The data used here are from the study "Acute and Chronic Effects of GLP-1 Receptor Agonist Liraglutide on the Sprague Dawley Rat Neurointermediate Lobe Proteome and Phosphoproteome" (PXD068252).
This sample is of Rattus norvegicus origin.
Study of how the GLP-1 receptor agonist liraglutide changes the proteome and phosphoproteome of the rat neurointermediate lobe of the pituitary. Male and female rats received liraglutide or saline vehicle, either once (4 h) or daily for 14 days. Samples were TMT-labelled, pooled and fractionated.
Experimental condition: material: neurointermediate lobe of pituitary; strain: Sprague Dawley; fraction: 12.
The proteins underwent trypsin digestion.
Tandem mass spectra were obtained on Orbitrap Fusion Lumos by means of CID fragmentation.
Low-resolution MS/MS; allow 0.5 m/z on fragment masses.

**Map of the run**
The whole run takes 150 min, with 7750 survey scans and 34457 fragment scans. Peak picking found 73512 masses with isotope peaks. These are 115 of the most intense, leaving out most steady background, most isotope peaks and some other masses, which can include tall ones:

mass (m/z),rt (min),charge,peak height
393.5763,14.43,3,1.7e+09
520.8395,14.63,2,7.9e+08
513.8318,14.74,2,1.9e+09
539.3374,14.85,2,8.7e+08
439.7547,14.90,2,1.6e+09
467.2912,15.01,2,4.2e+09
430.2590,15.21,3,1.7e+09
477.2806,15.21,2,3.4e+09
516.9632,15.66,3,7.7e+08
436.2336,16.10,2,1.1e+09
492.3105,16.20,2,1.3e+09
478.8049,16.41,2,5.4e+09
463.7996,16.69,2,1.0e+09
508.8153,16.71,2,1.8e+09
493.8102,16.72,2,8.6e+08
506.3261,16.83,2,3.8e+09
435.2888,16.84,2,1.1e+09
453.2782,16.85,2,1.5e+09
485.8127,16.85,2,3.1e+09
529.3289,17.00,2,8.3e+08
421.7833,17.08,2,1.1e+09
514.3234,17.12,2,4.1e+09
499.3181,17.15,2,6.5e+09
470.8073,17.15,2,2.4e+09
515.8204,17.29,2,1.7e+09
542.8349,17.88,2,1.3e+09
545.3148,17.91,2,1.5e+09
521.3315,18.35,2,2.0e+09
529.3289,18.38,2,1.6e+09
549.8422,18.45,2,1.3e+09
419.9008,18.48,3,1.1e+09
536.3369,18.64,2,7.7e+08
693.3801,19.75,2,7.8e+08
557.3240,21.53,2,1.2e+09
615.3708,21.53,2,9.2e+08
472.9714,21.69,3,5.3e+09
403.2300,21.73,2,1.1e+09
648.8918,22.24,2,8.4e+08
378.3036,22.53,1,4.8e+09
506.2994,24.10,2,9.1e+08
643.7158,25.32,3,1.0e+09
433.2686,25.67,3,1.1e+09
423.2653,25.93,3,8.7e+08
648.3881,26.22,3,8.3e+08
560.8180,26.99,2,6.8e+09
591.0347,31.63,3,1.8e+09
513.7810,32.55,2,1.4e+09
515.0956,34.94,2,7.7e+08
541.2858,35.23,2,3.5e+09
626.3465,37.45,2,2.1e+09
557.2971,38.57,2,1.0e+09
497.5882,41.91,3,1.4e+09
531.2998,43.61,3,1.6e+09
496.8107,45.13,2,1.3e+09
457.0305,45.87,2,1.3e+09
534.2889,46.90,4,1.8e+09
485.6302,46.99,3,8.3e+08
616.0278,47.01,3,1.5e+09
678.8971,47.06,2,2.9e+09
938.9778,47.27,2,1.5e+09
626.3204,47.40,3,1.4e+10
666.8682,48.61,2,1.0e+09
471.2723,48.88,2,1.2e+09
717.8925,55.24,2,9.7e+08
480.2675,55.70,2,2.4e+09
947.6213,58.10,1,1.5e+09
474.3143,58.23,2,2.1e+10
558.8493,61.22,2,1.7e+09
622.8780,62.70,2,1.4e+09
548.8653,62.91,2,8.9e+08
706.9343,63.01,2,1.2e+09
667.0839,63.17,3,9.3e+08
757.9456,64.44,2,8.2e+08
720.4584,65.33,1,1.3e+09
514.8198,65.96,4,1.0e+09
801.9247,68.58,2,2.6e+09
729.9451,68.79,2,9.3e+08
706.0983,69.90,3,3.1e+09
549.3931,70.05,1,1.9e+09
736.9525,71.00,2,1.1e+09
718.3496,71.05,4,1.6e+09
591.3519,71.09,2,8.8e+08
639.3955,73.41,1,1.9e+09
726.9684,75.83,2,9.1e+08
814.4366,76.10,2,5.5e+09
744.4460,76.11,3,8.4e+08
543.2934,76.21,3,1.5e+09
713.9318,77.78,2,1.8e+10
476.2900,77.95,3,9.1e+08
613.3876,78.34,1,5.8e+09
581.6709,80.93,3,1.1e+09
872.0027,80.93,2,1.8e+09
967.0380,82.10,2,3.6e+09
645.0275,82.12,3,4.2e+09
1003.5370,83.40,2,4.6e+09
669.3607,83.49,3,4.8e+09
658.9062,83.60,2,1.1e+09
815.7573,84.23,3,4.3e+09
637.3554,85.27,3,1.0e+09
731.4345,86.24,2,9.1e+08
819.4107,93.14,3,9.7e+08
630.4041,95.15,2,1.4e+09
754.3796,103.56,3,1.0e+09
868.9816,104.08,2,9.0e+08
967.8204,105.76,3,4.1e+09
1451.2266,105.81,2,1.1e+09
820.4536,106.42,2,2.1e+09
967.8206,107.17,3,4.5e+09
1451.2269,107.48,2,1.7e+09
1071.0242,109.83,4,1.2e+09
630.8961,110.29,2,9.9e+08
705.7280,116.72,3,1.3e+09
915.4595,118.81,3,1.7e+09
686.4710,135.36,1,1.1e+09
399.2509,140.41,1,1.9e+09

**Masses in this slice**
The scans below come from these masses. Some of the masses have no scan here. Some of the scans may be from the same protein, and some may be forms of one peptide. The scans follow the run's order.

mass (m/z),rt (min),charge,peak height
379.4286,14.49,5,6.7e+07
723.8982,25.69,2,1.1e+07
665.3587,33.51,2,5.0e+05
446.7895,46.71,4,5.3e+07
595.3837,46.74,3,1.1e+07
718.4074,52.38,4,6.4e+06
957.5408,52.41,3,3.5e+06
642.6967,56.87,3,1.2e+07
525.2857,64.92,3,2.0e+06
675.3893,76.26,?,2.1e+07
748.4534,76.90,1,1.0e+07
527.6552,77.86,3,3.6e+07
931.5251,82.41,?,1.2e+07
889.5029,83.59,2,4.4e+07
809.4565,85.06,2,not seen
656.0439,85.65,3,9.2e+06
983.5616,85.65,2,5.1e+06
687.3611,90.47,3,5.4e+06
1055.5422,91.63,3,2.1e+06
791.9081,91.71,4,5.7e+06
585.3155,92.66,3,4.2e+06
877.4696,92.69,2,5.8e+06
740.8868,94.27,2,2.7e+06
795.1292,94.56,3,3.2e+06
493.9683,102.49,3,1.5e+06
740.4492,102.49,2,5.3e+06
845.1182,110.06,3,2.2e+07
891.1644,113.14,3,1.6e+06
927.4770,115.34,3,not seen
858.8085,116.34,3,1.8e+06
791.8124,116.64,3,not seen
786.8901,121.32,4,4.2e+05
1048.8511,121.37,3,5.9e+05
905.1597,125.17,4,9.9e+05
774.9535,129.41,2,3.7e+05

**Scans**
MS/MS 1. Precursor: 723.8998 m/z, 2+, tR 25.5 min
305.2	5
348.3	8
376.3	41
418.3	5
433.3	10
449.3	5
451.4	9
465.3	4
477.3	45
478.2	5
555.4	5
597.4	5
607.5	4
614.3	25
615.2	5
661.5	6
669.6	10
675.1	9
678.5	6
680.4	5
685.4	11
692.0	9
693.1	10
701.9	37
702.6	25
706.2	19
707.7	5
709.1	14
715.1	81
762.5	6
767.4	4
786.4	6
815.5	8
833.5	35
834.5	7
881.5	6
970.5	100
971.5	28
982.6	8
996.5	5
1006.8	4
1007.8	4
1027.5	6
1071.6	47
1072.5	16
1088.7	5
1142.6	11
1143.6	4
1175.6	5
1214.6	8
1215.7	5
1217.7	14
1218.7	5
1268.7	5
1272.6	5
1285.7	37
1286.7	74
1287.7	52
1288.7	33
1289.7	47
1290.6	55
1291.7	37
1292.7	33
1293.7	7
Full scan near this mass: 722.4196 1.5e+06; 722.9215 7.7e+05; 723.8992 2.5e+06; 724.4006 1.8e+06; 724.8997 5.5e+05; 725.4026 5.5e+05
Annotation: y10+ at 970.5 | precursor-H2O++ at 715.1 | y11+ at 1071.6 | b2+ at 477.3 | b1+ at 376.3 | b6+ at 833.5 | y10+ 13C at 971.5 | y6+ at 614.3 | y11+ 13C at 1072.5 | y7+ at 685.4 | a1+ at 348.3 | b6-H2O+ at 815.5 | b6+ 13C at 834.5 | y8+ at 786.4 | b5+ at 762.5 | b4+ at 661.5 | a2+ at 449.3 | b9+ at 1088.7 | y6+ 13C at 615.2 | b2+ 13C at 478.2 | b10+ at 1175.6 | y6-NH3+ at 597.4 | b11+ at 1272.6
Likeliest peptide: (tmtpro)-ATPSTAPGTSPR
Confidence in the match: 0.99
Source protein: Arf-GAP with GTPase, ANK repeat and PH domain-containing protein 3 (Agap3, A0A0G2K2D4)

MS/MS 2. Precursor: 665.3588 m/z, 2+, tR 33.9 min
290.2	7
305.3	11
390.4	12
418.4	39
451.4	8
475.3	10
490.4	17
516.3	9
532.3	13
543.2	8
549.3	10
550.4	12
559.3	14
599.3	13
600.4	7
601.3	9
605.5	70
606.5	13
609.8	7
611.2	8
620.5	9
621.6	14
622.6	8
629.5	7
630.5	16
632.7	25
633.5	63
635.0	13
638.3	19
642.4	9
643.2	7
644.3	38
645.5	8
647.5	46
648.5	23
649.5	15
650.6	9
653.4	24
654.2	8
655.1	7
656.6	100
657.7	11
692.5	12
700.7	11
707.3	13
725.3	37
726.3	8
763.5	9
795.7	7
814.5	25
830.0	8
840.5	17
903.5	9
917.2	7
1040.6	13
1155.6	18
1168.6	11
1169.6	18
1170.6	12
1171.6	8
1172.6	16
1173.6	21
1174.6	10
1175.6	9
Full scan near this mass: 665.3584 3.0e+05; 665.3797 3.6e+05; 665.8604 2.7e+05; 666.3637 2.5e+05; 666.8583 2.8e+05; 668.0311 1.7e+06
Annotation: precursor-H2O++ at 656.6 | b5+ at 814.5 | b8+ at 1155.6 | y7+ at 840.5 | b2+ at 490.4 | a3+ at 559.3 | b7+ at 1040.6 | y4+ at 516.3 | y2+ at 290.2
Likeliest peptide: (tmtpro)-GQPLNPEDR
Confidence in the match: 0.55
Source protein: UV-stimulated scaffold protein A (Uvssa, D3ZND0), if the peptide is right

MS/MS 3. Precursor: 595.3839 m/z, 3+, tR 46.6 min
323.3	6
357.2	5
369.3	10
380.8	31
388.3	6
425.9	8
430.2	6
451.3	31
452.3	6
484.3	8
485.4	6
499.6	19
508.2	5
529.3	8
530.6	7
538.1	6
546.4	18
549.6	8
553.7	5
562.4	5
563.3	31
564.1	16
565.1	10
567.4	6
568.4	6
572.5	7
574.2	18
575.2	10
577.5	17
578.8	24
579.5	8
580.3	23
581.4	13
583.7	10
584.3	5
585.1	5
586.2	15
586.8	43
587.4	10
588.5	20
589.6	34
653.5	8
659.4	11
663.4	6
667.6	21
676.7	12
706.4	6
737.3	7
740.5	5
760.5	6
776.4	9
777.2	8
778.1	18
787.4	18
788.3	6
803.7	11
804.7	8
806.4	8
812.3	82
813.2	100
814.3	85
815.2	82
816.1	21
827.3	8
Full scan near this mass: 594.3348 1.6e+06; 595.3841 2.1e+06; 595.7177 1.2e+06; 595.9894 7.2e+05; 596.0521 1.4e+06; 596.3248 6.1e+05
Annotation: precursor-H2O+++ at 589.6 | y1+ at 451.3 | b4++ at 563.3 | b6++ at 667.6 | y2+ at 588.5 | b3++ at 499.6 | y4+ at 787.4 | y3+ at 659.4 | b1++ at 369.3 | y4+ 13C at 788.3 | y1+ 13C at 452.3
Likeliest peptide: (tmtpro)-K(tmtpro)IFQAHK(tmtpro)
Confidence in the match: 0.90
Source protein: Talin 1 (Tln1, A0A8I6ABG6)

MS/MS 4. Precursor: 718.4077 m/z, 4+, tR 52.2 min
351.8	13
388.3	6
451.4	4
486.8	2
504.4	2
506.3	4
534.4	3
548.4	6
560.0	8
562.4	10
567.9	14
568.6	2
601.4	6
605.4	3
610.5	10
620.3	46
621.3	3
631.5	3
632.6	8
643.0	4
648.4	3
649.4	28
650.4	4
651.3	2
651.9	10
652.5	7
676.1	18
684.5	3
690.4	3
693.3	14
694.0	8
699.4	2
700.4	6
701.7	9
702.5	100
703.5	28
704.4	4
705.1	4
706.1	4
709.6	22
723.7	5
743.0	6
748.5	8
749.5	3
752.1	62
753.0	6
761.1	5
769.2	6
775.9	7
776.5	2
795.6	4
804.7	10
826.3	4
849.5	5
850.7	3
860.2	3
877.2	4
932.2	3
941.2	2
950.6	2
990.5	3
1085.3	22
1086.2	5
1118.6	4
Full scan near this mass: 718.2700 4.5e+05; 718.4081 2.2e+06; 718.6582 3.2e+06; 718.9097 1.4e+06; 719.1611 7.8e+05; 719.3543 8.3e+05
Annotation: y4+ at 702.5 | b14-H2O++ at 752.1 | a4+ at 620.3 | y4+ 13C at 703.5 | b17++ at 1085.3 | y16+++ at 709.6 | y7++ at 676.1 | y5++ at 567.9 | y4++ at 351.8 | b15++ at 804.7 | b12-H2O++ or y14+++ at 651.9 | b11++ at 610.5 | b10++ at 560.0 | y6++ at 632.6 | y2+ at 548.4 | y11++ at 877.2 | y1+ at 451.4 | b10+ at 1118.6 | y3+ at 605.4 | b4+ at 648.4 | b8+ at 990.5 | y13++ at 941.2 | b2+ at 504.4
Likeliest peptide: (tmtpro)-QASGPSSAGATTTVSEK(tmtpro)PGPK(tmtpro)
Confidence in the match: 0.99
Source protein: CAP-Gly domain-containing linker protein 2 (Clip2, O55156)

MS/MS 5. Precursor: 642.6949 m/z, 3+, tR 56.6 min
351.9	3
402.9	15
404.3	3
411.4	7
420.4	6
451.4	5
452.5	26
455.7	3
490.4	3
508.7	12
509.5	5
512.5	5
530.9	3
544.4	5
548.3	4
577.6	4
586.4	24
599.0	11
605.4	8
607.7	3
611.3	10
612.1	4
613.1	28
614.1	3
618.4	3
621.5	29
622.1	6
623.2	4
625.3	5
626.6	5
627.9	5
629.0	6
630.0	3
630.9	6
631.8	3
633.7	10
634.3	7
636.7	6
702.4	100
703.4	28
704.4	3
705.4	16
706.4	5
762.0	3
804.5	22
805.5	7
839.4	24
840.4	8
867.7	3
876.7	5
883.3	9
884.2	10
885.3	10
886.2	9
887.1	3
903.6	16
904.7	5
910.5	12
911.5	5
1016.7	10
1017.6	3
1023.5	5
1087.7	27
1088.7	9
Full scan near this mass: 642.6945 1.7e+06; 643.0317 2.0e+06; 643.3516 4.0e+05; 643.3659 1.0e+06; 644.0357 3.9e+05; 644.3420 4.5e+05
Annotation: y8+ at 702.4 | b9++ at 613.1 | y8+ 13C at 703.4 | b8+ at 1087.7 | b6++ at 452.5 | y9+ at 839.4 | b5+ at 804.5 | b6+ at 903.6 | b4+ at 705.4 | y10+ at 910.5 | b7+ at 1016.7 | y13++ at 611.3 | b8+ 13C at 1088.7 | y7+ at 605.4 | y9+ 13C at 840.4 | b5+ 13C at 805.5 | y9++ at 420.4 | b6+ 13C at 904.7 | b16++ at 876.7 | y11+ at 1023.5 | b4+ 13C at 706.4 | y10+ 13C at 911.5 | b8++ at 544.4 | y6+ at 548.3 | y16++ at 762.0 | y8++ at 351.9 | b7+ 13C at 1017.6 | b1+ at 404.3 | y10++ at 455.7
Likeliest peptide: (tmtpro)-VTAEVVLAHPGGGSTAR
Confidence in the match: 0.99
Source protein: Dolichyl-diphosphooligosaccharide--protein glycosyltransferase subunit 1 (Rpn1, P07153)

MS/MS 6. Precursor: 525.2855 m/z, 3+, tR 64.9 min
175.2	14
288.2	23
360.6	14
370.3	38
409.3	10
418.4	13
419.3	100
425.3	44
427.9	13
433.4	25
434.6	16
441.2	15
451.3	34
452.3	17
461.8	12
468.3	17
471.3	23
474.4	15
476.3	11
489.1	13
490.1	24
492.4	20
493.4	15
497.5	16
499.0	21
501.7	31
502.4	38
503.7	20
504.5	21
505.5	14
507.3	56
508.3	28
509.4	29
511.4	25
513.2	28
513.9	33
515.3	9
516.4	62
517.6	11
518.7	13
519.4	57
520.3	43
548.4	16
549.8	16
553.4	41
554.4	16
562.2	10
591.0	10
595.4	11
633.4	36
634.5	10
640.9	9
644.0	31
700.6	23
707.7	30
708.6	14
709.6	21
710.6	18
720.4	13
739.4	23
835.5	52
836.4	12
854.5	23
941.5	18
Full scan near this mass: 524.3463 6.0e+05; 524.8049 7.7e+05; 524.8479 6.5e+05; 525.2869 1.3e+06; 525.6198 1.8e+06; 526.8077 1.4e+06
Annotation: precursor-H2O+++ at 519.4 | b5+ at 835.5 | y3+ at 425.3 | y4+ at 553.4 | b6-H2O++ or b2-H2O+ at 502.4 | y5++ at 370.3 | b3+ at 633.4 | b8++ at 644.0 | b6++ at 511.4 | y7++ at 471.3 | y5+ at 739.4 | y6+ at 854.5 | b9++ at 700.6 | y2+ at 288.2 | a2+ at 492.4 | y7+ at 941.5 | y4+ 13C at 554.4 | y1+ at 175.2 | b5++ at 418.4 | b4+ at 720.4 | y6++ at 427.9 | b5+ 13C at 836.4 | b5-H2O++ at 409.3 | b3+ 13C at 634.5
Likeliest peptide: (tmtpro)-SQLSDWQHLR
Confidence in the match: 0.99
Source protein: Sad1 and UNC84 domain containing 1 (Sun1, A0A8I6A5F2)

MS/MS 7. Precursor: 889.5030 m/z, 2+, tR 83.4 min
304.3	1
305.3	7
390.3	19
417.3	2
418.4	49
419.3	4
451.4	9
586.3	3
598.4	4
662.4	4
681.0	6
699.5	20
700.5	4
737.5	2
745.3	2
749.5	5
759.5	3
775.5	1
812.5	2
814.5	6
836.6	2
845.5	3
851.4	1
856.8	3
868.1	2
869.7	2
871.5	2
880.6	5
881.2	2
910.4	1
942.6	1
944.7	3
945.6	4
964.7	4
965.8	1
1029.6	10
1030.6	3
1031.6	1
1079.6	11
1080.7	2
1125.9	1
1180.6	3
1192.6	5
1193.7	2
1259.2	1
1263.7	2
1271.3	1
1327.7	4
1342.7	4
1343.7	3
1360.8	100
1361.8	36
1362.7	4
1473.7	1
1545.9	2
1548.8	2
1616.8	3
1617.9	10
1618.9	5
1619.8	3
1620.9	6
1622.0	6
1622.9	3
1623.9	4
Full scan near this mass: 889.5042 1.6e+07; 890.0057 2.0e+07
Annotation: y9+ at 1360.8 | b1+ at 418.4 | y9+ 13C at 1361.8 | y3+ at 699.5 | a1+ at 390.3 | b7+ at 1079.6 | y6+ at 1029.6 | y1+ at 451.4 | y9++ at 681.0 | y4+ at 814.5 | precursor-H2O++ at 880.6 | b4+ at 749.5 | y7+ at 1192.6 | b1+ 13C at 419.3 | y2+ at 598.4 | b9+ at 1327.7 | y3+ 13C at 700.5 | y9-H2O+ at 1342.7 | b6+ at 964.7 | y6+ 13C at 1030.6 | b3+ at 586.3 | b8+ at 1180.6 | b7+ 13C at 1080.7 | y8+ at 1263.7 | y7+ 13C at 1193.7 | b6+ 13C at 965.8
Likeliest peptide: (tmtpro)-IPAYSQDTFK(tmtpro)
Confidence in the match: 0.99
Source protein: Dolichyl-diphosphooligosaccharide--protein glycosyltransferase subunit 1 (Rpn1, P07153)

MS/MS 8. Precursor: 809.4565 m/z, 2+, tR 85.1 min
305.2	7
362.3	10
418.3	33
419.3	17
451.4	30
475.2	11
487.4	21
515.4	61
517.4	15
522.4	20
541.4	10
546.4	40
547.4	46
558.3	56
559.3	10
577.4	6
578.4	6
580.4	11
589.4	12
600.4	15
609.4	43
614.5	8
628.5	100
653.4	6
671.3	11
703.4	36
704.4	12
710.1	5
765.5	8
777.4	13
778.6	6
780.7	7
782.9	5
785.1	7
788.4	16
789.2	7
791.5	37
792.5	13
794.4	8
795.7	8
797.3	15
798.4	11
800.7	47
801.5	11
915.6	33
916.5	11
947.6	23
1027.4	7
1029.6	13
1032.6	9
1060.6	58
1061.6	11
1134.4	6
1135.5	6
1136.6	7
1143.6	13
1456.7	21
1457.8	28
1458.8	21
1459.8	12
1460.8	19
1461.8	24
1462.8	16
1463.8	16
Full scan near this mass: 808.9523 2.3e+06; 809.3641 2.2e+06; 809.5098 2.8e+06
Annotation: y9++ at 515.4 | b7+ at 1060.6 | y5+ at 558.3 | precursor-H2O++ at 800.7 | b4+ at 703.4 | y8+ at 915.6 | b6+ at 947.6 | y10+ at 1143.6 | y9+ at 1029.6 | b3+ at 589.4 | b4+ 13C at 704.4 | b7+ 13C at 1061.6 | y8+ 13C at 916.5 | y6+ at 671.3 | y5+ 13C at 559.3 | y5-NH3+ at 541.4 | b1+ at 362.3 | a7+ at 1032.6 | y6-H2O+ at 653.4
Likeliest peptide: (tmtpro)-GLNNPFLPQASR
Confidence in the match: 0.99
Source protein: BAI1-associated protein 3 (Baiap3, A0ABK0LCH6)

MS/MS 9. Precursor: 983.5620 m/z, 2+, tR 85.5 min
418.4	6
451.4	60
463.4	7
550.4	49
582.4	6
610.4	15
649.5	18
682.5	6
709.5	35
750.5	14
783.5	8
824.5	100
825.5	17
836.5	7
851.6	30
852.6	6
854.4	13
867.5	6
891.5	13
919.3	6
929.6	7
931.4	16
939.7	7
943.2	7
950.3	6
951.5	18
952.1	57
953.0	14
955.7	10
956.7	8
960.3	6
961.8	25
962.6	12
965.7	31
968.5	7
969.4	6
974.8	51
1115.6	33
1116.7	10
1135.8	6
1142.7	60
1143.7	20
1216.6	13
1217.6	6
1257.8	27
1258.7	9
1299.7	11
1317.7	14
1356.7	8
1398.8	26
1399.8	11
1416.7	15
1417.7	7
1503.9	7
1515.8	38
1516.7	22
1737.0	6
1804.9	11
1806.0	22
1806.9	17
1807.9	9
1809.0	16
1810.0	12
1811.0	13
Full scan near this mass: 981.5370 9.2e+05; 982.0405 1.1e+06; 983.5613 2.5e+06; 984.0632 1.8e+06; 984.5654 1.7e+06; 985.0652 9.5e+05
Annotation: b5+ at 824.5 | y1+ at 451.4 | y7+ at 1142.7 | precursor-H2O++ at 974.8 | y2+ at 550.4 | b11+ at 1515.8 | b4+ at 709.5 | b7+ at 1115.6 | y5+ at 851.6 | y8+ at 1257.8 | b10-H2O+ at 1398.8 | b11+ 13C at 1516.7 | y7+ 13C at 1143.7 | y3+ at 649.5 | b5+ 13C at 825.5 | b3+ at 610.4 | b10+ at 1416.7 | y4+ at 750.5 | b9+ at 1317.7 | b8+ at 1216.6 | b9-H2O+ at 1299.7 | b7+ 13C at 1116.7 | y8+ 13C at 1258.7 | y9+ at 1356.7 | y10+ at 1503.9 | b10+ 13C at 1417.7 | b2+ at 463.4 | b8+ 13C at 1217.6 | y5+ 13C at 852.6 | a3+ at 582.4
Likeliest peptide: (tmtpro)-GTFVDYQTTVVK(tmtpro)
Confidence in the match: 0.99
Source protein: Talin 2 (Tln2, D3ZA84)

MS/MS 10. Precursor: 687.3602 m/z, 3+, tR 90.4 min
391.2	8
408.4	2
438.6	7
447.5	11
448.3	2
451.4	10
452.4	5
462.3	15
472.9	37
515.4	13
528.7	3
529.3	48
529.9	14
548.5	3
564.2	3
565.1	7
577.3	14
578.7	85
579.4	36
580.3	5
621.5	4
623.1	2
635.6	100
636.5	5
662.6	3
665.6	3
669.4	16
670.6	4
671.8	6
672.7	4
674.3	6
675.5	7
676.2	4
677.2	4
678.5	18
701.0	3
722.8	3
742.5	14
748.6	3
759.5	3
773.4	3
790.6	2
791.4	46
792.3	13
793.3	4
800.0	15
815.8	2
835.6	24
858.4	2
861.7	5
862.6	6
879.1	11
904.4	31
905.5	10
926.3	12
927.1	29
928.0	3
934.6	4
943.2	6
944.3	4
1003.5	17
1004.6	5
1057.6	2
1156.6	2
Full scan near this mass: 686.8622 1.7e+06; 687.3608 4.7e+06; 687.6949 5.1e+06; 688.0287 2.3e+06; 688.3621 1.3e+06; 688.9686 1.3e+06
Annotation: b8++ at 635.6 | b7++ at 578.7 | b6++ at 529.3 | y7+ at 791.4 | b5++ at 472.9 | y8+ at 904.4 | b12++ at 835.6 | y9+ at 1003.5 | b3-NH3+ at 669.4 | b11++ at 800.0 | y4+ at 462.3 | b10++ at 742.5 | y5+ at 577.3 | y7+ 13C at 792.3 | b13++ at 879.1 | y8+ 13C at 905.5 | y3+ at 391.2 | y6-H2O+ at 674.3 | y9+ 13C at 1004.6 | b3-NH3+ 13C at 670.6 | y7-H2O+ at 773.4 | b6+ at 1057.6 | b7+ at 1156.6
Likeliest peptide: (tmtpro)-HMIEEIVLVDDASER
Confidence in the match: 0.99
Source protein: Polypeptide N-acetylgalactosaminyltransferase 1 (Galnt1, Q10473)

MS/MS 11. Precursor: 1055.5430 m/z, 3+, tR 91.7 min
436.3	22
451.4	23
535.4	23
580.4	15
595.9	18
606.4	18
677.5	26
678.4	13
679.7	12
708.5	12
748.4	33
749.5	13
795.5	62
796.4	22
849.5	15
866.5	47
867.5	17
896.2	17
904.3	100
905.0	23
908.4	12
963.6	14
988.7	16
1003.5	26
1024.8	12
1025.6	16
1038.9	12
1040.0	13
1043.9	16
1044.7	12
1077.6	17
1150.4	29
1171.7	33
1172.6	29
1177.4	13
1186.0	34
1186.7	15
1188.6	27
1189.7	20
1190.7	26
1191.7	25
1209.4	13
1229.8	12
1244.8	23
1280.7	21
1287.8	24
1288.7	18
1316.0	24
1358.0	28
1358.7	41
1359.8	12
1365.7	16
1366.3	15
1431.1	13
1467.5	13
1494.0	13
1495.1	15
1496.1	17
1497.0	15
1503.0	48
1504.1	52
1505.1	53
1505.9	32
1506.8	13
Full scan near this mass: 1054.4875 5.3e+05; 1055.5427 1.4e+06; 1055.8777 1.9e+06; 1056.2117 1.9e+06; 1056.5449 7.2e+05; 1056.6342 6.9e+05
Annotation: b15++ at 904.3 | y4+ at 795.5 | y5+ at 866.5 | y10+ at 1358.7 | b21++ at 1186.0 | b5+ at 748.4 | y8-NH3+ at 1171.7 | y8-NH3+ 13C at 1172.6 | y8+ at 1188.6 | b4+ at 677.5 | b9+ at 1190.7 | y6+ at 1003.5 | y23++ at 1316.0 | y9+ at 1287.8 | b2+ at 535.4 | y21++ at 1244.8 | y1+ at 451.4 | y4+ 13C at 796.4 | b1+ at 436.3 | y8+ 13C at 1189.7 | b3+ at 606.4 | y9+ 13C at 1288.7 | y5+ 13C at 867.5 | b8+ at 1077.6 | y24++ at 1365.7 | b6+ at 849.5 | y2+ at 580.4 | b7+ at 963.6 | y20++ at 1209.4 | b5+ 13C at 749.5 | b4+ 13C at 678.4 | y3+ at 708.5 | y17++ at 1044.7 | y10+ 13C at 1359.8
Likeliest peptide: (tmtpro)-MVAAATNNLC(cam)EAANAAVQGHASQEK(tmtpro)
Confidence in the match: 0.99
Source protein: Talin 1 (Tln1, A0A8I6ABG6)

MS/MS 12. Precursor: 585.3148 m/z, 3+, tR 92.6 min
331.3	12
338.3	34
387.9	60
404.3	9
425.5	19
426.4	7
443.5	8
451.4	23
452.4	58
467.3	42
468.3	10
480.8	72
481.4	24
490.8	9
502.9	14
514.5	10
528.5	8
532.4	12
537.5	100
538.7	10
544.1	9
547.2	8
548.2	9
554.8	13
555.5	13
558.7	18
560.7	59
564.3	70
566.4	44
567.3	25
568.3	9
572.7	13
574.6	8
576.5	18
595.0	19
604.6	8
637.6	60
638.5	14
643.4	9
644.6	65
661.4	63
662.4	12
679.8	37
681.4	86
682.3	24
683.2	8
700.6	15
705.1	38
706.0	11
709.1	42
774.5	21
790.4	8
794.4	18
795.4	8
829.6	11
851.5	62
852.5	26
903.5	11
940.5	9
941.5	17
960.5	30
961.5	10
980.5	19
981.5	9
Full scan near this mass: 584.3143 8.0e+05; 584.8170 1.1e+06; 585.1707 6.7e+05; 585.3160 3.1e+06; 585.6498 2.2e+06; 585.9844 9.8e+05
Annotation: b7++ at 537.5 | y5+ at 681.4 | b6++ at 480.8 | b9++ at 644.6 | b3+ at 661.4 | y7+ at 851.5 | y4+ at 566.4 | b10++ at 709.1 | y3+ at 467.3 | y2+ at 338.3 | b6+ at 960.5 | y7+ 13C at 852.5 | y5+ 13C at 682.3 | b4+ at 774.5 | y8+ at 980.5 | b8++ at 595.0 | y6+ at 794.4 | b2+ at 532.4 | b3+ 13C at 662.4 | b5+ at 903.5 | b6+ 13C at 961.5 | y3+ 13C at 468.3 | b1+ at 404.3 | y8++ at 490.8 | y8+ 13C at 981.5 | b3-H2O+ at 643.4 | y6+ 13C at 795.4 | b11++ at 790.4 | b7-H2O++ at 528.5 | y9++ at 547.2
Likeliest peptide: (tmtpro)-VQELEGLDVEYR
Confidence in the match: 0.99
Source protein: CAP-Gly domain-containing linker protein 2 (Clip2, O55156)

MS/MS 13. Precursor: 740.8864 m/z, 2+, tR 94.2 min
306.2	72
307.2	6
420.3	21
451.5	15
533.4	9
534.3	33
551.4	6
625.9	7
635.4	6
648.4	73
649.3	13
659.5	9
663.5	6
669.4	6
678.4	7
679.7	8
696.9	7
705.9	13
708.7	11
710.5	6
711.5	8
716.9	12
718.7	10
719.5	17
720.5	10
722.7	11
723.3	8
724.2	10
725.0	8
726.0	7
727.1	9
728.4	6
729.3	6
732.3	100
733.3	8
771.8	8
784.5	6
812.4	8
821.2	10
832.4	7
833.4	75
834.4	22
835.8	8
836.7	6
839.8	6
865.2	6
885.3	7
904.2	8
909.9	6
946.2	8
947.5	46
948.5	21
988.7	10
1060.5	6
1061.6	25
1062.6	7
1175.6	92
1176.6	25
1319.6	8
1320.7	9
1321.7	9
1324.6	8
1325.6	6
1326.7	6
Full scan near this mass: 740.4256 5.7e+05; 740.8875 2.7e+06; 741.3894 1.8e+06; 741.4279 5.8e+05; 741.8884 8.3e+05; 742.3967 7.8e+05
Annotation: precursor-H2O++ at 732.3 | b8+ at 1175.6 | y7+ at 833.4 | b3+ at 648.4 | y2+ at 306.2 | b6+ at 947.5 | y4+ at 534.3 | b8+ 13C at 1176.6 | y9+ at 1061.6 | b6+ 13C at 948.5 | b1+ at 420.3 | b3+ 13C at 649.3 | y9+ 13C at 1062.6
Likeliest peptide: (tmtpro)-DDLDAIEVMR
Confidence in the match: 0.90
Competing matches: (tmtpro)-DLDDAIEVMR - 0.05
The peaks leave doubt about the order of one residue pair.
Source protein: Ubiquitin carboxyl-terminal hydrolase 28 (Usp28, D3ZJ96)

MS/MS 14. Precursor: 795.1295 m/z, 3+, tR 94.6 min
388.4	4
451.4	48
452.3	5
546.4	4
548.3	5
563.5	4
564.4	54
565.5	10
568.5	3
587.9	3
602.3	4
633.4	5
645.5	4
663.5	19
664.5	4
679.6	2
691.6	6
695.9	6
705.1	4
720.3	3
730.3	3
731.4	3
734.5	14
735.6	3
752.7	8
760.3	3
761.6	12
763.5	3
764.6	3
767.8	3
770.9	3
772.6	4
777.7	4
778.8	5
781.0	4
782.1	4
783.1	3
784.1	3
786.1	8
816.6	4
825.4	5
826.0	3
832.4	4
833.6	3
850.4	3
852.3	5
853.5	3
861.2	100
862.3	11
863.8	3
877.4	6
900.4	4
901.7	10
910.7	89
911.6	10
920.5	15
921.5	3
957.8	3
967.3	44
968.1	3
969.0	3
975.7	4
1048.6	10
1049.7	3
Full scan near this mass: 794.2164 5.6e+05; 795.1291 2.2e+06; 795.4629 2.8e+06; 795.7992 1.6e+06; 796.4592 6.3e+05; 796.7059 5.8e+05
Annotation: b15++ at 861.2 | b16++ at 910.7 | y2+ at 564.4 | y1+ at 451.4 | b17++ at 967.3 | y3+ at 663.5 | b7+ at 920.5 | y4+ at 734.5 | b13++ at 761.6 | y2+ 13C at 565.5 | b16-H2O++ at 901.7 | b8+ at 1048.6 | y1+ 13C at 452.3 | b4+ at 633.4 | y2-H2O+ at 546.4 | y3+ 13C at 664.5 | y3-H2O+ at 645.5 | y6+ at 975.7 | b5+ at 720.3 | b8+ 13C at 1049.7 | y4+ 13C at 735.6 | b7+ 13C at 921.5
Likeliest peptide: (tmtpro)-GGTLSTVQSGSELQAVLK(tmtpro)
Confidence in the match: 0.99
Source protein: C-type lectin domain family 14 member A (Clec14a, F7FMP6)

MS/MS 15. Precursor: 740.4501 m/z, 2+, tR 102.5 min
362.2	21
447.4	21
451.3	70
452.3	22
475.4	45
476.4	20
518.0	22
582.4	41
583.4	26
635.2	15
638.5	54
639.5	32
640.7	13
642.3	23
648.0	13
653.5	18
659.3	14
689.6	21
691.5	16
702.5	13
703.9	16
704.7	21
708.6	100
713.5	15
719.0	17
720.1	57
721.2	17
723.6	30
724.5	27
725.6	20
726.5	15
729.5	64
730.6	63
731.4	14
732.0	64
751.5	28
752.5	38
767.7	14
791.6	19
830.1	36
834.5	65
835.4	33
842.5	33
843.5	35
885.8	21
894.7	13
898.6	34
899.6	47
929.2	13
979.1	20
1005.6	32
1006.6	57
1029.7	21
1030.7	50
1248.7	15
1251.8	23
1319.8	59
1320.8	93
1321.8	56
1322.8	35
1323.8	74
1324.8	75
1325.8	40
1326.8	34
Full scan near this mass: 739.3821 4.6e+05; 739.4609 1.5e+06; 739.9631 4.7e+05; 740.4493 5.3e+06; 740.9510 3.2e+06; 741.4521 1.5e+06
Annotation: y1+ at 451.3 | y3+ at 729.5 | b3+ at 638.5 | b2+ at 475.4 | y2+ at 582.4 | b5+ at 898.6 | y4+ at 842.5 | y5+ at 1005.6 | b4+ at 751.5 | y1+ 13C at 452.3 | b1+ at 362.2 | a2+ at 447.4 | b6+ at 1029.7
Likeliest peptide: (tmtpro)-GIYLFMK(tmtpro)
Confidence in the match: 0.99
Source protein: MICOS complex subunit (Apool, A6IV95)

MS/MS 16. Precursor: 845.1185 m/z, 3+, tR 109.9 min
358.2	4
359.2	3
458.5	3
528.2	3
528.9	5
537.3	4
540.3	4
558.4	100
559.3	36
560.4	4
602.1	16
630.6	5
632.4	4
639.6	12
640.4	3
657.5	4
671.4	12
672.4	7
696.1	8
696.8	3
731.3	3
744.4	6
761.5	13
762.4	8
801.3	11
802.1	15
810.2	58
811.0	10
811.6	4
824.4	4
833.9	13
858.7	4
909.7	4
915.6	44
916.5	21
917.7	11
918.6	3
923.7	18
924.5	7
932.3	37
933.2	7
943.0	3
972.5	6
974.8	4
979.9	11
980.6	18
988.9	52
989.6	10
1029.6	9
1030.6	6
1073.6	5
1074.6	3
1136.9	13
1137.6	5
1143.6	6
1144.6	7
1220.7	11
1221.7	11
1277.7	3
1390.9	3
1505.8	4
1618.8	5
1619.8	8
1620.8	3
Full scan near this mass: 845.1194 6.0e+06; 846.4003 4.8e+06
Compared with scan 8, the neutral mass is about 915.44 Da heavier. Shared peaks include scan 8's y5+, y6+, y8+, y9+ and y10+. Shifted by that mass: that scan's b1+ to 1277.7 (b9+ here), b4+ to 1618.8 (b12+ here).
Annotation: y5+ at 558.4 | b12++ at 810.2 | b15++ at 988.9 | y8+ at 915.6 | b14++ at 932.3 | y5+ 13C at 559.3 | y8+ 13C at 916.5 | b18++ at 1136.9 | b4+ at 761.5 | b9++ at 639.6 | y6+ at 671.4 | b8+ at 1220.7 | y9+ at 1029.6 | b10++ at 696.1 | b4+ 13C at 762.4 | y9+ 13C at 1030.6 | y10+ at 1143.6 | b6+ at 972.5 | b12+ at 1618.8 | b7+ at 1073.6 | y5-H2O+ at 540.3 | y12++ at 657.5 | b3+ at 632.4 | b9+ at 1277.7 | y8++ at 458.5 | b10+ at 1390.9 | b7+ 13C at 1074.6
Likeliest peptide: (tmtpro)-VVEEPNTFGLNNPFLPQASR
Confidence in the match: 0.99
Source protein: BAI1-associated protein 3 (Baiap3, A0ABK0LCH6)

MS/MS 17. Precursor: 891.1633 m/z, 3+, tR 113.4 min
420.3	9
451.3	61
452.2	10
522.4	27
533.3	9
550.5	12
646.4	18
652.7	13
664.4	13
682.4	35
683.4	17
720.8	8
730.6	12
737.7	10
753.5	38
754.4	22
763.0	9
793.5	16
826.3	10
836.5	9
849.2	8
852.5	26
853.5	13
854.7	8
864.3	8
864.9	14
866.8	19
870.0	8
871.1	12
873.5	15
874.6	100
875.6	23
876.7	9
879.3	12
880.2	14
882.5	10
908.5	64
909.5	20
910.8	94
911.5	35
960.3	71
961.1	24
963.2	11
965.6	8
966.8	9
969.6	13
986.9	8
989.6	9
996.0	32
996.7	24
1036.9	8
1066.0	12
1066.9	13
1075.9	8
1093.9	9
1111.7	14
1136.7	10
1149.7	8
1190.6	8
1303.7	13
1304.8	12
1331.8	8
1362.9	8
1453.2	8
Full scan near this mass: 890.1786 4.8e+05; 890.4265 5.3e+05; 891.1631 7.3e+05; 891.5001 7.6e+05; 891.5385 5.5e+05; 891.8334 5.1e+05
Annotation: b15++ at 910.8 | b16++ at 960.3 | y1+ at 451.3 | y4+ at 753.5 | y3+ at 682.4 | b17++ at 996.0 | y2+ at 522.4 | y5+ at 852.5 | y4+ 13C at 754.4 | y3+ 13C at 683.4 | y5+ 13C at 853.5 | b10+ at 1303.7 | b10++ at 652.7 | y3-H2O+ at 664.4 | b5+ at 730.6 | b10+ 13C at 1304.8 | y1+ 13C at 452.2 | b9+ at 1190.6 | b18++ at 1075.9 | y6+ at 965.6 | a11+ at 1362.9
Likeliest peptide: (tmtpro)-VIAAATQC(cam)ALSTSQLVAC(cam)AK(tmtpro)
Confidence in the match: 0.99
Source protein: Talin 2 (Tln2, D3ZA84)

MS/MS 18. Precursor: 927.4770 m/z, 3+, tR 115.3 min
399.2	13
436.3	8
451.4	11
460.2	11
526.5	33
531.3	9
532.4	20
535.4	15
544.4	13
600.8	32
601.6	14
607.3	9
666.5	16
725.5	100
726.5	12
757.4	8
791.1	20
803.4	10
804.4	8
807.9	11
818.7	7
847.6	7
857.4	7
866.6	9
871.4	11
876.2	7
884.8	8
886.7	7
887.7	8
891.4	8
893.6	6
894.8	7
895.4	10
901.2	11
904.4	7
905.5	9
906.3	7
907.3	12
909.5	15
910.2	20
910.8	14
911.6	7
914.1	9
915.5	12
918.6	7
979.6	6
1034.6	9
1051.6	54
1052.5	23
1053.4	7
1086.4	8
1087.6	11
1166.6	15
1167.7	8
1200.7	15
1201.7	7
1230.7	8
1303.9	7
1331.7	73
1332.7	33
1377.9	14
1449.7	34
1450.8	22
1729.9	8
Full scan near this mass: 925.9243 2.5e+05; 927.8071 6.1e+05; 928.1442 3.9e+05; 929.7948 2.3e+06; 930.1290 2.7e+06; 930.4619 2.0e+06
Annotation: y12++ at 725.5 | b9+ at 1331.7 | y9+ at 1051.6 | y12+ at 1449.7 | b9+ 13C at 1332.7 | y9++ at 526.5 | b8++ at 600.8 | y9+ 13C at 1052.5 | y12+ 13C at 1450.8 | y13++ at 791.1 | b2+ at 532.4 | b9++ at 666.5 | y10+ at 1166.6 | b8+ at 1200.7 | b7++ at 544.4 | b5+ at 871.4 | b7+ at 1087.6 | b11++ at 807.9 | y9-NH3+ at 1034.6 | y5+ at 531.3 | b13++ at 914.1 | b12+ at 1729.9 | y10+ 13C at 1167.7 | b4+ at 757.4 | b5++ at 436.3 | y14++ at 847.6 | y7+ at 857.4 | b20++ at 1303.9 | b8+ 13C at 1201.7
Likeliest peptide: (tmtpro)-LNPQNSELMPWDPPYYSGVIR
Confidence in the match: 0.99
Source protein: Mitochondrial intermediate peptidase (Mipep, Q01992)

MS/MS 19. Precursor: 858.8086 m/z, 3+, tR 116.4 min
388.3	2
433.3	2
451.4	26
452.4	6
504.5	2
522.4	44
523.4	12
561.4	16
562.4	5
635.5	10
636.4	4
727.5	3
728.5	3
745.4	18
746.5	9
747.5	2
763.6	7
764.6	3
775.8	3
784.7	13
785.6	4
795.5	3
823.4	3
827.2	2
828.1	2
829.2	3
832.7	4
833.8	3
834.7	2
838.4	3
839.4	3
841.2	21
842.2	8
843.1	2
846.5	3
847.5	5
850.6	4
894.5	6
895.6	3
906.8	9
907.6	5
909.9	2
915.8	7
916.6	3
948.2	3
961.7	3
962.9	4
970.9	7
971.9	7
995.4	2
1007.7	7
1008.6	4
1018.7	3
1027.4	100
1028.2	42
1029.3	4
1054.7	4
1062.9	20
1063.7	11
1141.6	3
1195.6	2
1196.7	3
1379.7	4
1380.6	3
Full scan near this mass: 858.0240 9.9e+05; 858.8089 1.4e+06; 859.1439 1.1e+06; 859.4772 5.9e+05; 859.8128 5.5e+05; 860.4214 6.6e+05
Annotation: b18++ at 1027.4 | y2+ at 522.4 | y1+ at 451.4 | b15++ at 841.2 | b19++ or y18-H2O++ at 1062.9 | b6+ at 745.4 | b4+ at 561.4 | b14++ at 784.7 | y2+ 13C at 523.4 | y3+ at 635.5 | b16++ or y14-H2O++ at 906.8 | y4+ at 763.6 | y1+ 13C at 452.4 | y5+ at 894.5 | y3+ 13C at 636.4 | b9+ at 1054.7 | y4+ 13C at 764.6 | b6-H2O+ at 727.5 | b10+ at 1141.6 | y5+ 13C at 895.6
Likeliest peptide: (tmtpro)-GAGAPSPPDSPTDILMQLAK(tmtpro)
Confidence in the match: 0.99
Source protein: Talin 1 (Tln1, A0A8I6ABG6)

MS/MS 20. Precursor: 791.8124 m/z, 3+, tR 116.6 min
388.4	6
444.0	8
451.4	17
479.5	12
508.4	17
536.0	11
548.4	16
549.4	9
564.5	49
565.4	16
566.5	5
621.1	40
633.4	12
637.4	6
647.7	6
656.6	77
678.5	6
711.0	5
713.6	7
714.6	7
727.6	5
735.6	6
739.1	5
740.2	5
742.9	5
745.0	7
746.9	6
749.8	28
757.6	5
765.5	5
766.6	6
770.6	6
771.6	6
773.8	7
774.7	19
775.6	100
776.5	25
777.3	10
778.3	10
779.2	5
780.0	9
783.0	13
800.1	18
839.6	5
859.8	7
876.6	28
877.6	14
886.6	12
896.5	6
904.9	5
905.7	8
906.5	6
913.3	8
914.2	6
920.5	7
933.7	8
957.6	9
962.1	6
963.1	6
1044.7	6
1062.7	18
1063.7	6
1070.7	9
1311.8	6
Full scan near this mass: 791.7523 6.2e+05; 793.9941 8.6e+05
Annotation: y5+ at 775.6 | b11++ at 656.6 | b9++ at 564.5 | b10++ at 621.1 | b12++ at 749.8 | y6+ at 876.6 | y5+ 13C at 776.5 | y7+ at 1062.7 | b13++ at 800.1 | y1+ at 451.4 | y2+ at 508.4 | y3-NH3+ at 548.4 | y3+ at 565.4 | y6+ 13C at 877.6 | b7++ at 479.5 | b6+ at 886.6 | b3+ at 633.4 | b8++ at 536.0 | b7+ at 957.6 | b8+ at 1070.7 | b16++ at 933.7 | b6++ at 444.0 | y7+ 13C at 1063.7 | y4+ at 678.5 | y5++ at 388.4 | b5-NH3+ at 770.6 | b11+ at 1311.8 | y7-H2O+ at 1044.7 | b17++ at 962.1 | y3+ 13C at 566.5 | b14-H2O++ at 839.6 | y5-H2O+ at 757.6
Likeliest peptide: (tmtpro)-LSQPGVAIGLAWTPLGGK(tmtpro)
Confidence in the match: 0.99
Source protein: Lon protease homolog 2, peroxisomal (Lonp2, Q3MIB4)

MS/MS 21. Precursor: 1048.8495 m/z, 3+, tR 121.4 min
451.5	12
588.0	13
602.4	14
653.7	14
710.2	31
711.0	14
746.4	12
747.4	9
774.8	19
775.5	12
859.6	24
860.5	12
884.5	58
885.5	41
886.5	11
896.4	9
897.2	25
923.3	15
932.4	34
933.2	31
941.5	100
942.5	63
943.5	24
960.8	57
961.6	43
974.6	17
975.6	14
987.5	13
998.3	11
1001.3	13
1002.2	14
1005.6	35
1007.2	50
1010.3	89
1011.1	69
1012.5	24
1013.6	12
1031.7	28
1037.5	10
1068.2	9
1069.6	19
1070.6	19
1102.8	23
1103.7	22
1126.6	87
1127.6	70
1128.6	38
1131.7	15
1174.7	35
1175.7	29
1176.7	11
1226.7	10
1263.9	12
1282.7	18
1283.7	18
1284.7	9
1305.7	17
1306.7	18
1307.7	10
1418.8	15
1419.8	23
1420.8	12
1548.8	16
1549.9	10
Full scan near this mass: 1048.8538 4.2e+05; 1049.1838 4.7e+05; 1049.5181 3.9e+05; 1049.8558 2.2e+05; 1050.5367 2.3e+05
Annotation: y7+ at 941.5 | b16++ at 1010.3 | y10+ at 1126.6 | y10+ 13C at 1127.6 | y7+ 13C at 942.5 | y6+ at 884.5 | b15++ at 960.8 | y6+ 13C at 885.5 | b8+ at 1174.7 | b14++ at 932.4 | b8+ 13C at 1175.7 | y8+ at 1012.5 | b5+ at 859.6 | b19++ at 1102.8 | y9+ at 1069.6 | y12+ at 1282.7 | y12+ 13C at 1283.7 | b6+ at 974.6 | b9+ at 1305.7 | b10+ at 1418.8 | y2+ at 602.4 | b8++ at 588.0 | b5+ 13C at 860.5 | y8+ 13C at 1013.6 | b4+ at 746.4 | y1+ at 451.5 | y23-H2O++ at 1226.7 | b13++ at 896.4
Likeliest peptide: (tmtpro)-LQEALDAEMLEDEAGVGGAGPGGAC(triox)K(tmtpro)
Confidence in the match: 0.90
Source protein: Heterogeneous nuclear ribonucleoprotein U-like protein 2 (Hnrnpul2, A6HZV0)

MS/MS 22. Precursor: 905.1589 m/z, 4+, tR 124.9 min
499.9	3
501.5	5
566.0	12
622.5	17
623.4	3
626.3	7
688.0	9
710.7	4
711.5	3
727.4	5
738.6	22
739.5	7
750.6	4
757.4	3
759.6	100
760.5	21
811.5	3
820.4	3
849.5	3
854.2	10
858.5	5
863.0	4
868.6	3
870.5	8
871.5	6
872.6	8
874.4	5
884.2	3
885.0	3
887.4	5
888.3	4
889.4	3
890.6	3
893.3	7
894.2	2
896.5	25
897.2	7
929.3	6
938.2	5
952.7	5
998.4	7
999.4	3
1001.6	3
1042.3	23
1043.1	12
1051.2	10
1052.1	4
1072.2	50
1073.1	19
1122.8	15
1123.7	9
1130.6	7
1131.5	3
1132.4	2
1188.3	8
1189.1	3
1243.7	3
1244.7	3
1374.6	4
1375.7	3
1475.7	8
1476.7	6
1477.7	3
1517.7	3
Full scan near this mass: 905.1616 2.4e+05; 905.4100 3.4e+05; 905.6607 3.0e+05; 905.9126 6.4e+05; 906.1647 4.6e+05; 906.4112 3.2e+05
Annotation: y14++ at 759.6 | y20++ at 1072.2 | b15-H2O++ at 1042.3 | b9++ at 738.6 | b7++ at 622.5 | y21++ at 1122.8 | b6++ at 566.0 | b15++ at 1051.2 | b8++ at 688.0 | b4+ at 870.5 | y16++ at 872.6 | b9+ at 1475.7 | y9+ at 998.4 | b6+ at 1130.6 | b9+ 13C at 1476.7 | y17++ at 952.7 | y9+ 13C at 999.4 | b3+ at 757.4 | b7+ at 1243.7 | y14+ at 1517.7 | b5+ at 1001.6 | b6+ 13C at 1131.5
Likeliest peptide: (tmtpro)-C(cam)EYLMELMTPAAC(cam)PEPPPEVPTDGDHDEL
Confidence in the match: 0.90
Source protein: Glucosidase 2 subunit beta (Prkcsh, F7EM53)

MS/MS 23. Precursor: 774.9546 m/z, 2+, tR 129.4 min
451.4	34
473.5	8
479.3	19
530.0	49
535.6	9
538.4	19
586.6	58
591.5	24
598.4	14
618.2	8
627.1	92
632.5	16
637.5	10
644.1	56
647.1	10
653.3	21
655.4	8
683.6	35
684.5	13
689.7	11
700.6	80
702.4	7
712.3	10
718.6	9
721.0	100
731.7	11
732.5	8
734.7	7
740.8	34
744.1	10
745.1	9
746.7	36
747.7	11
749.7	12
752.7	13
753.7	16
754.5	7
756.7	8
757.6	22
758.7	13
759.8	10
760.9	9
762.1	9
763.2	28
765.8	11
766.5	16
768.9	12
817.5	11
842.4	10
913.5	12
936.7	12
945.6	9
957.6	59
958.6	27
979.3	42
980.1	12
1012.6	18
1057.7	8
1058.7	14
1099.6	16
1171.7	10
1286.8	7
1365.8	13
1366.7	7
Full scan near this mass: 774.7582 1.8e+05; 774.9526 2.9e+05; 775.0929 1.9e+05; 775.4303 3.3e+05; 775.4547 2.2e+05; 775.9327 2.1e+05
Annotation: b5+ at 746.7 | y10-H2O+ at 1012.6 | b3+ at 632.5 | b8+ at 1058.7 | precursor-H2O++ at 765.8 | b4+ at 689.7 | b5+ 13C at 747.7 | b6+ at 817.5 | b9+ at 1171.7 | y8-H2O+ at 842.4 | a5+ at 718.6 | b7+ at 945.6 | y4-H2O+ at 473.5 | b10+ at 1286.8
Likeliest peptide: (tmtpro)-TIIGGAQIIDLM
Confidence in the match: 0.90
Source protein: Selenocysteine-specific elongation factor (Eefsec, A0A8I6AN39)

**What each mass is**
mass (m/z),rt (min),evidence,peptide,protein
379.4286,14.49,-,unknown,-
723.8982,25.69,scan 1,(tmtpro)-ATPSTAPGTSPR,Agap3
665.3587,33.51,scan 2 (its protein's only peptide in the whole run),(tmtpro)-GQPLNPEDR (uncertain),"Uvssa, if the peptide is right (rests on one peptide)"
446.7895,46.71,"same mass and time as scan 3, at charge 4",(tmtpro)-K(tmtpro)IFQAHK(tmtpro),Tln1
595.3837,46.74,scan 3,(tmtpro)-K(tmtpro)IFQAHK(tmtpro),Tln1
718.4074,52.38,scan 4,(tmtpro)-QASGPSSAGATTTVSEK(tmtpro)PGPK(tmtpro),Clip2
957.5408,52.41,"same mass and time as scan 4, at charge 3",(tmtpro)-QASGPSSAGATTTVSEK(tmtpro)PGPK(tmtpro),Clip2
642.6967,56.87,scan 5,(tmtpro)-VTAEVVLAHPGGGSTAR,Rpn1
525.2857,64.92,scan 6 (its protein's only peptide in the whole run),(tmtpro)-SQLSDWQHLR,Sun1 (rests on one peptide)
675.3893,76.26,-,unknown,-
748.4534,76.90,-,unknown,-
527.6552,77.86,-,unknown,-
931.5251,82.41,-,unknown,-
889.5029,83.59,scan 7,(tmtpro)-IPAYSQDTFK(tmtpro),Rpn1
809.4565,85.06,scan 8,(tmtpro)-GLNNPFLPQASR,Baiap3
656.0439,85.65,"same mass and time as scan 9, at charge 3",(tmtpro)-GTFVDYQTTVVK(tmtpro),Tln2
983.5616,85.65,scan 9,(tmtpro)-GTFVDYQTTVVK(tmtpro),Tln2
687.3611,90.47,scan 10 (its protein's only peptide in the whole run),(tmtpro)-HMIEEIVLVDDASER,Galnt1 (rests on one peptide)
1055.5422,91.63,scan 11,(tmtpro)-MVAAATNNLC(cam)EAANAAVQGHASQEK(tmtpro),Tln1
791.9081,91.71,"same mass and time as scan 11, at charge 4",(tmtpro)-MVAAATNNLC(cam)EAANAAVQGHASQEK(tmtpro),Tln1
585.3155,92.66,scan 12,(tmtpro)-VQELEGLDVEYR,Clip2
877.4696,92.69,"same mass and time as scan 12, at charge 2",(tmtpro)-VQELEGLDVEYR,Clip2
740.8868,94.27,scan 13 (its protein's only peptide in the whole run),(tmtpro)-DDLDAIEVMR,Usp28 (rests on one peptide)
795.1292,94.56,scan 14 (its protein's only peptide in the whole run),(tmtpro)-GGTLSTVQSGSELQAVLK(tmtpro),Clec14a (rests on one peptide)
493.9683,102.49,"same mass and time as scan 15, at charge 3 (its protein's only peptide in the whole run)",(tmtpro)-GIYLFMK(tmtpro),Apool (rests on one peptide)
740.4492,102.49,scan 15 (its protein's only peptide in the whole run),(tmtpro)-GIYLFMK(tmtpro),Apool (rests on one peptide)
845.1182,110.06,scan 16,(tmtpro)-VVEEPNTFGLNNPFLPQASR,Baiap3
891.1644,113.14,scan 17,(tmtpro)-VIAAATQC(cam)ALSTSQLVAC(cam)AK(tmtpro),Tln2
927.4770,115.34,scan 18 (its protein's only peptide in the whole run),(tmtpro)-LNPQNSELMPWDPPYYSGVIR,Mipep (rests on one peptide)
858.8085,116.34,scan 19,(tmtpro)-GAGAPSPPDSPTDILMQLAK(tmtpro),Tln1
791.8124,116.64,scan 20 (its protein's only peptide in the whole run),(tmtpro)-LSQPGVAIGLAWTPLGGK(tmtpro),Lonp2 (rests on one peptide)
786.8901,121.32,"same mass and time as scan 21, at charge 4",(tmtpro)-LQEALDAEMLEDEAGVGGAGPGGAC(triox)K(tmtpro),Hnrnpul2
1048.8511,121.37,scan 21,(tmtpro)-LQEALDAEMLEDEAGVGGAGPGGAC(triox)K(tmtpro),Hnrnpul2
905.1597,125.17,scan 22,(tmtpro)-C(cam)EYLMELMTPAAC(cam)PEPPPEVPTDGDHDEL,Prkcsh
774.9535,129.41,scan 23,(tmtpro)-TIIGGAQIIDLM,Eefsec

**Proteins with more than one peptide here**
- Scans 3, 11 and 19: 3 peptides of Talin 1 (Tln1, A0A8I6ABG6). These scans cover residues 278-284, 671-690 and 2416-2440 of its 2558 residues.
- Scans 4 and 12: 2 peptides of CAP-Gly domain-containing linker protein 2 (Clip2, O55156). These scans cover residues 48-68 and 732-743 of its 1046 residues.
- Scans 5 and 7: 2 peptides of Dolichyl-diphosphooligosaccharide--protein glycosyltransferase subunit 1 (Rpn1, P07153). These scans cover residues 47-63 and 204-213 of its 605 residues.
- Scans 8 and 16: 2 peptides of BAI1-associated protein 3 (Baiap3, A0ABK0LCH6). These scans cover residues 1128-1147 of its 1405 residues.
- Scans 9 and 17: 2 peptides of Talin 2 (Tln2, D3ZA84). These scans cover residues 707-726 and 1851-1862 of its 2559 residues.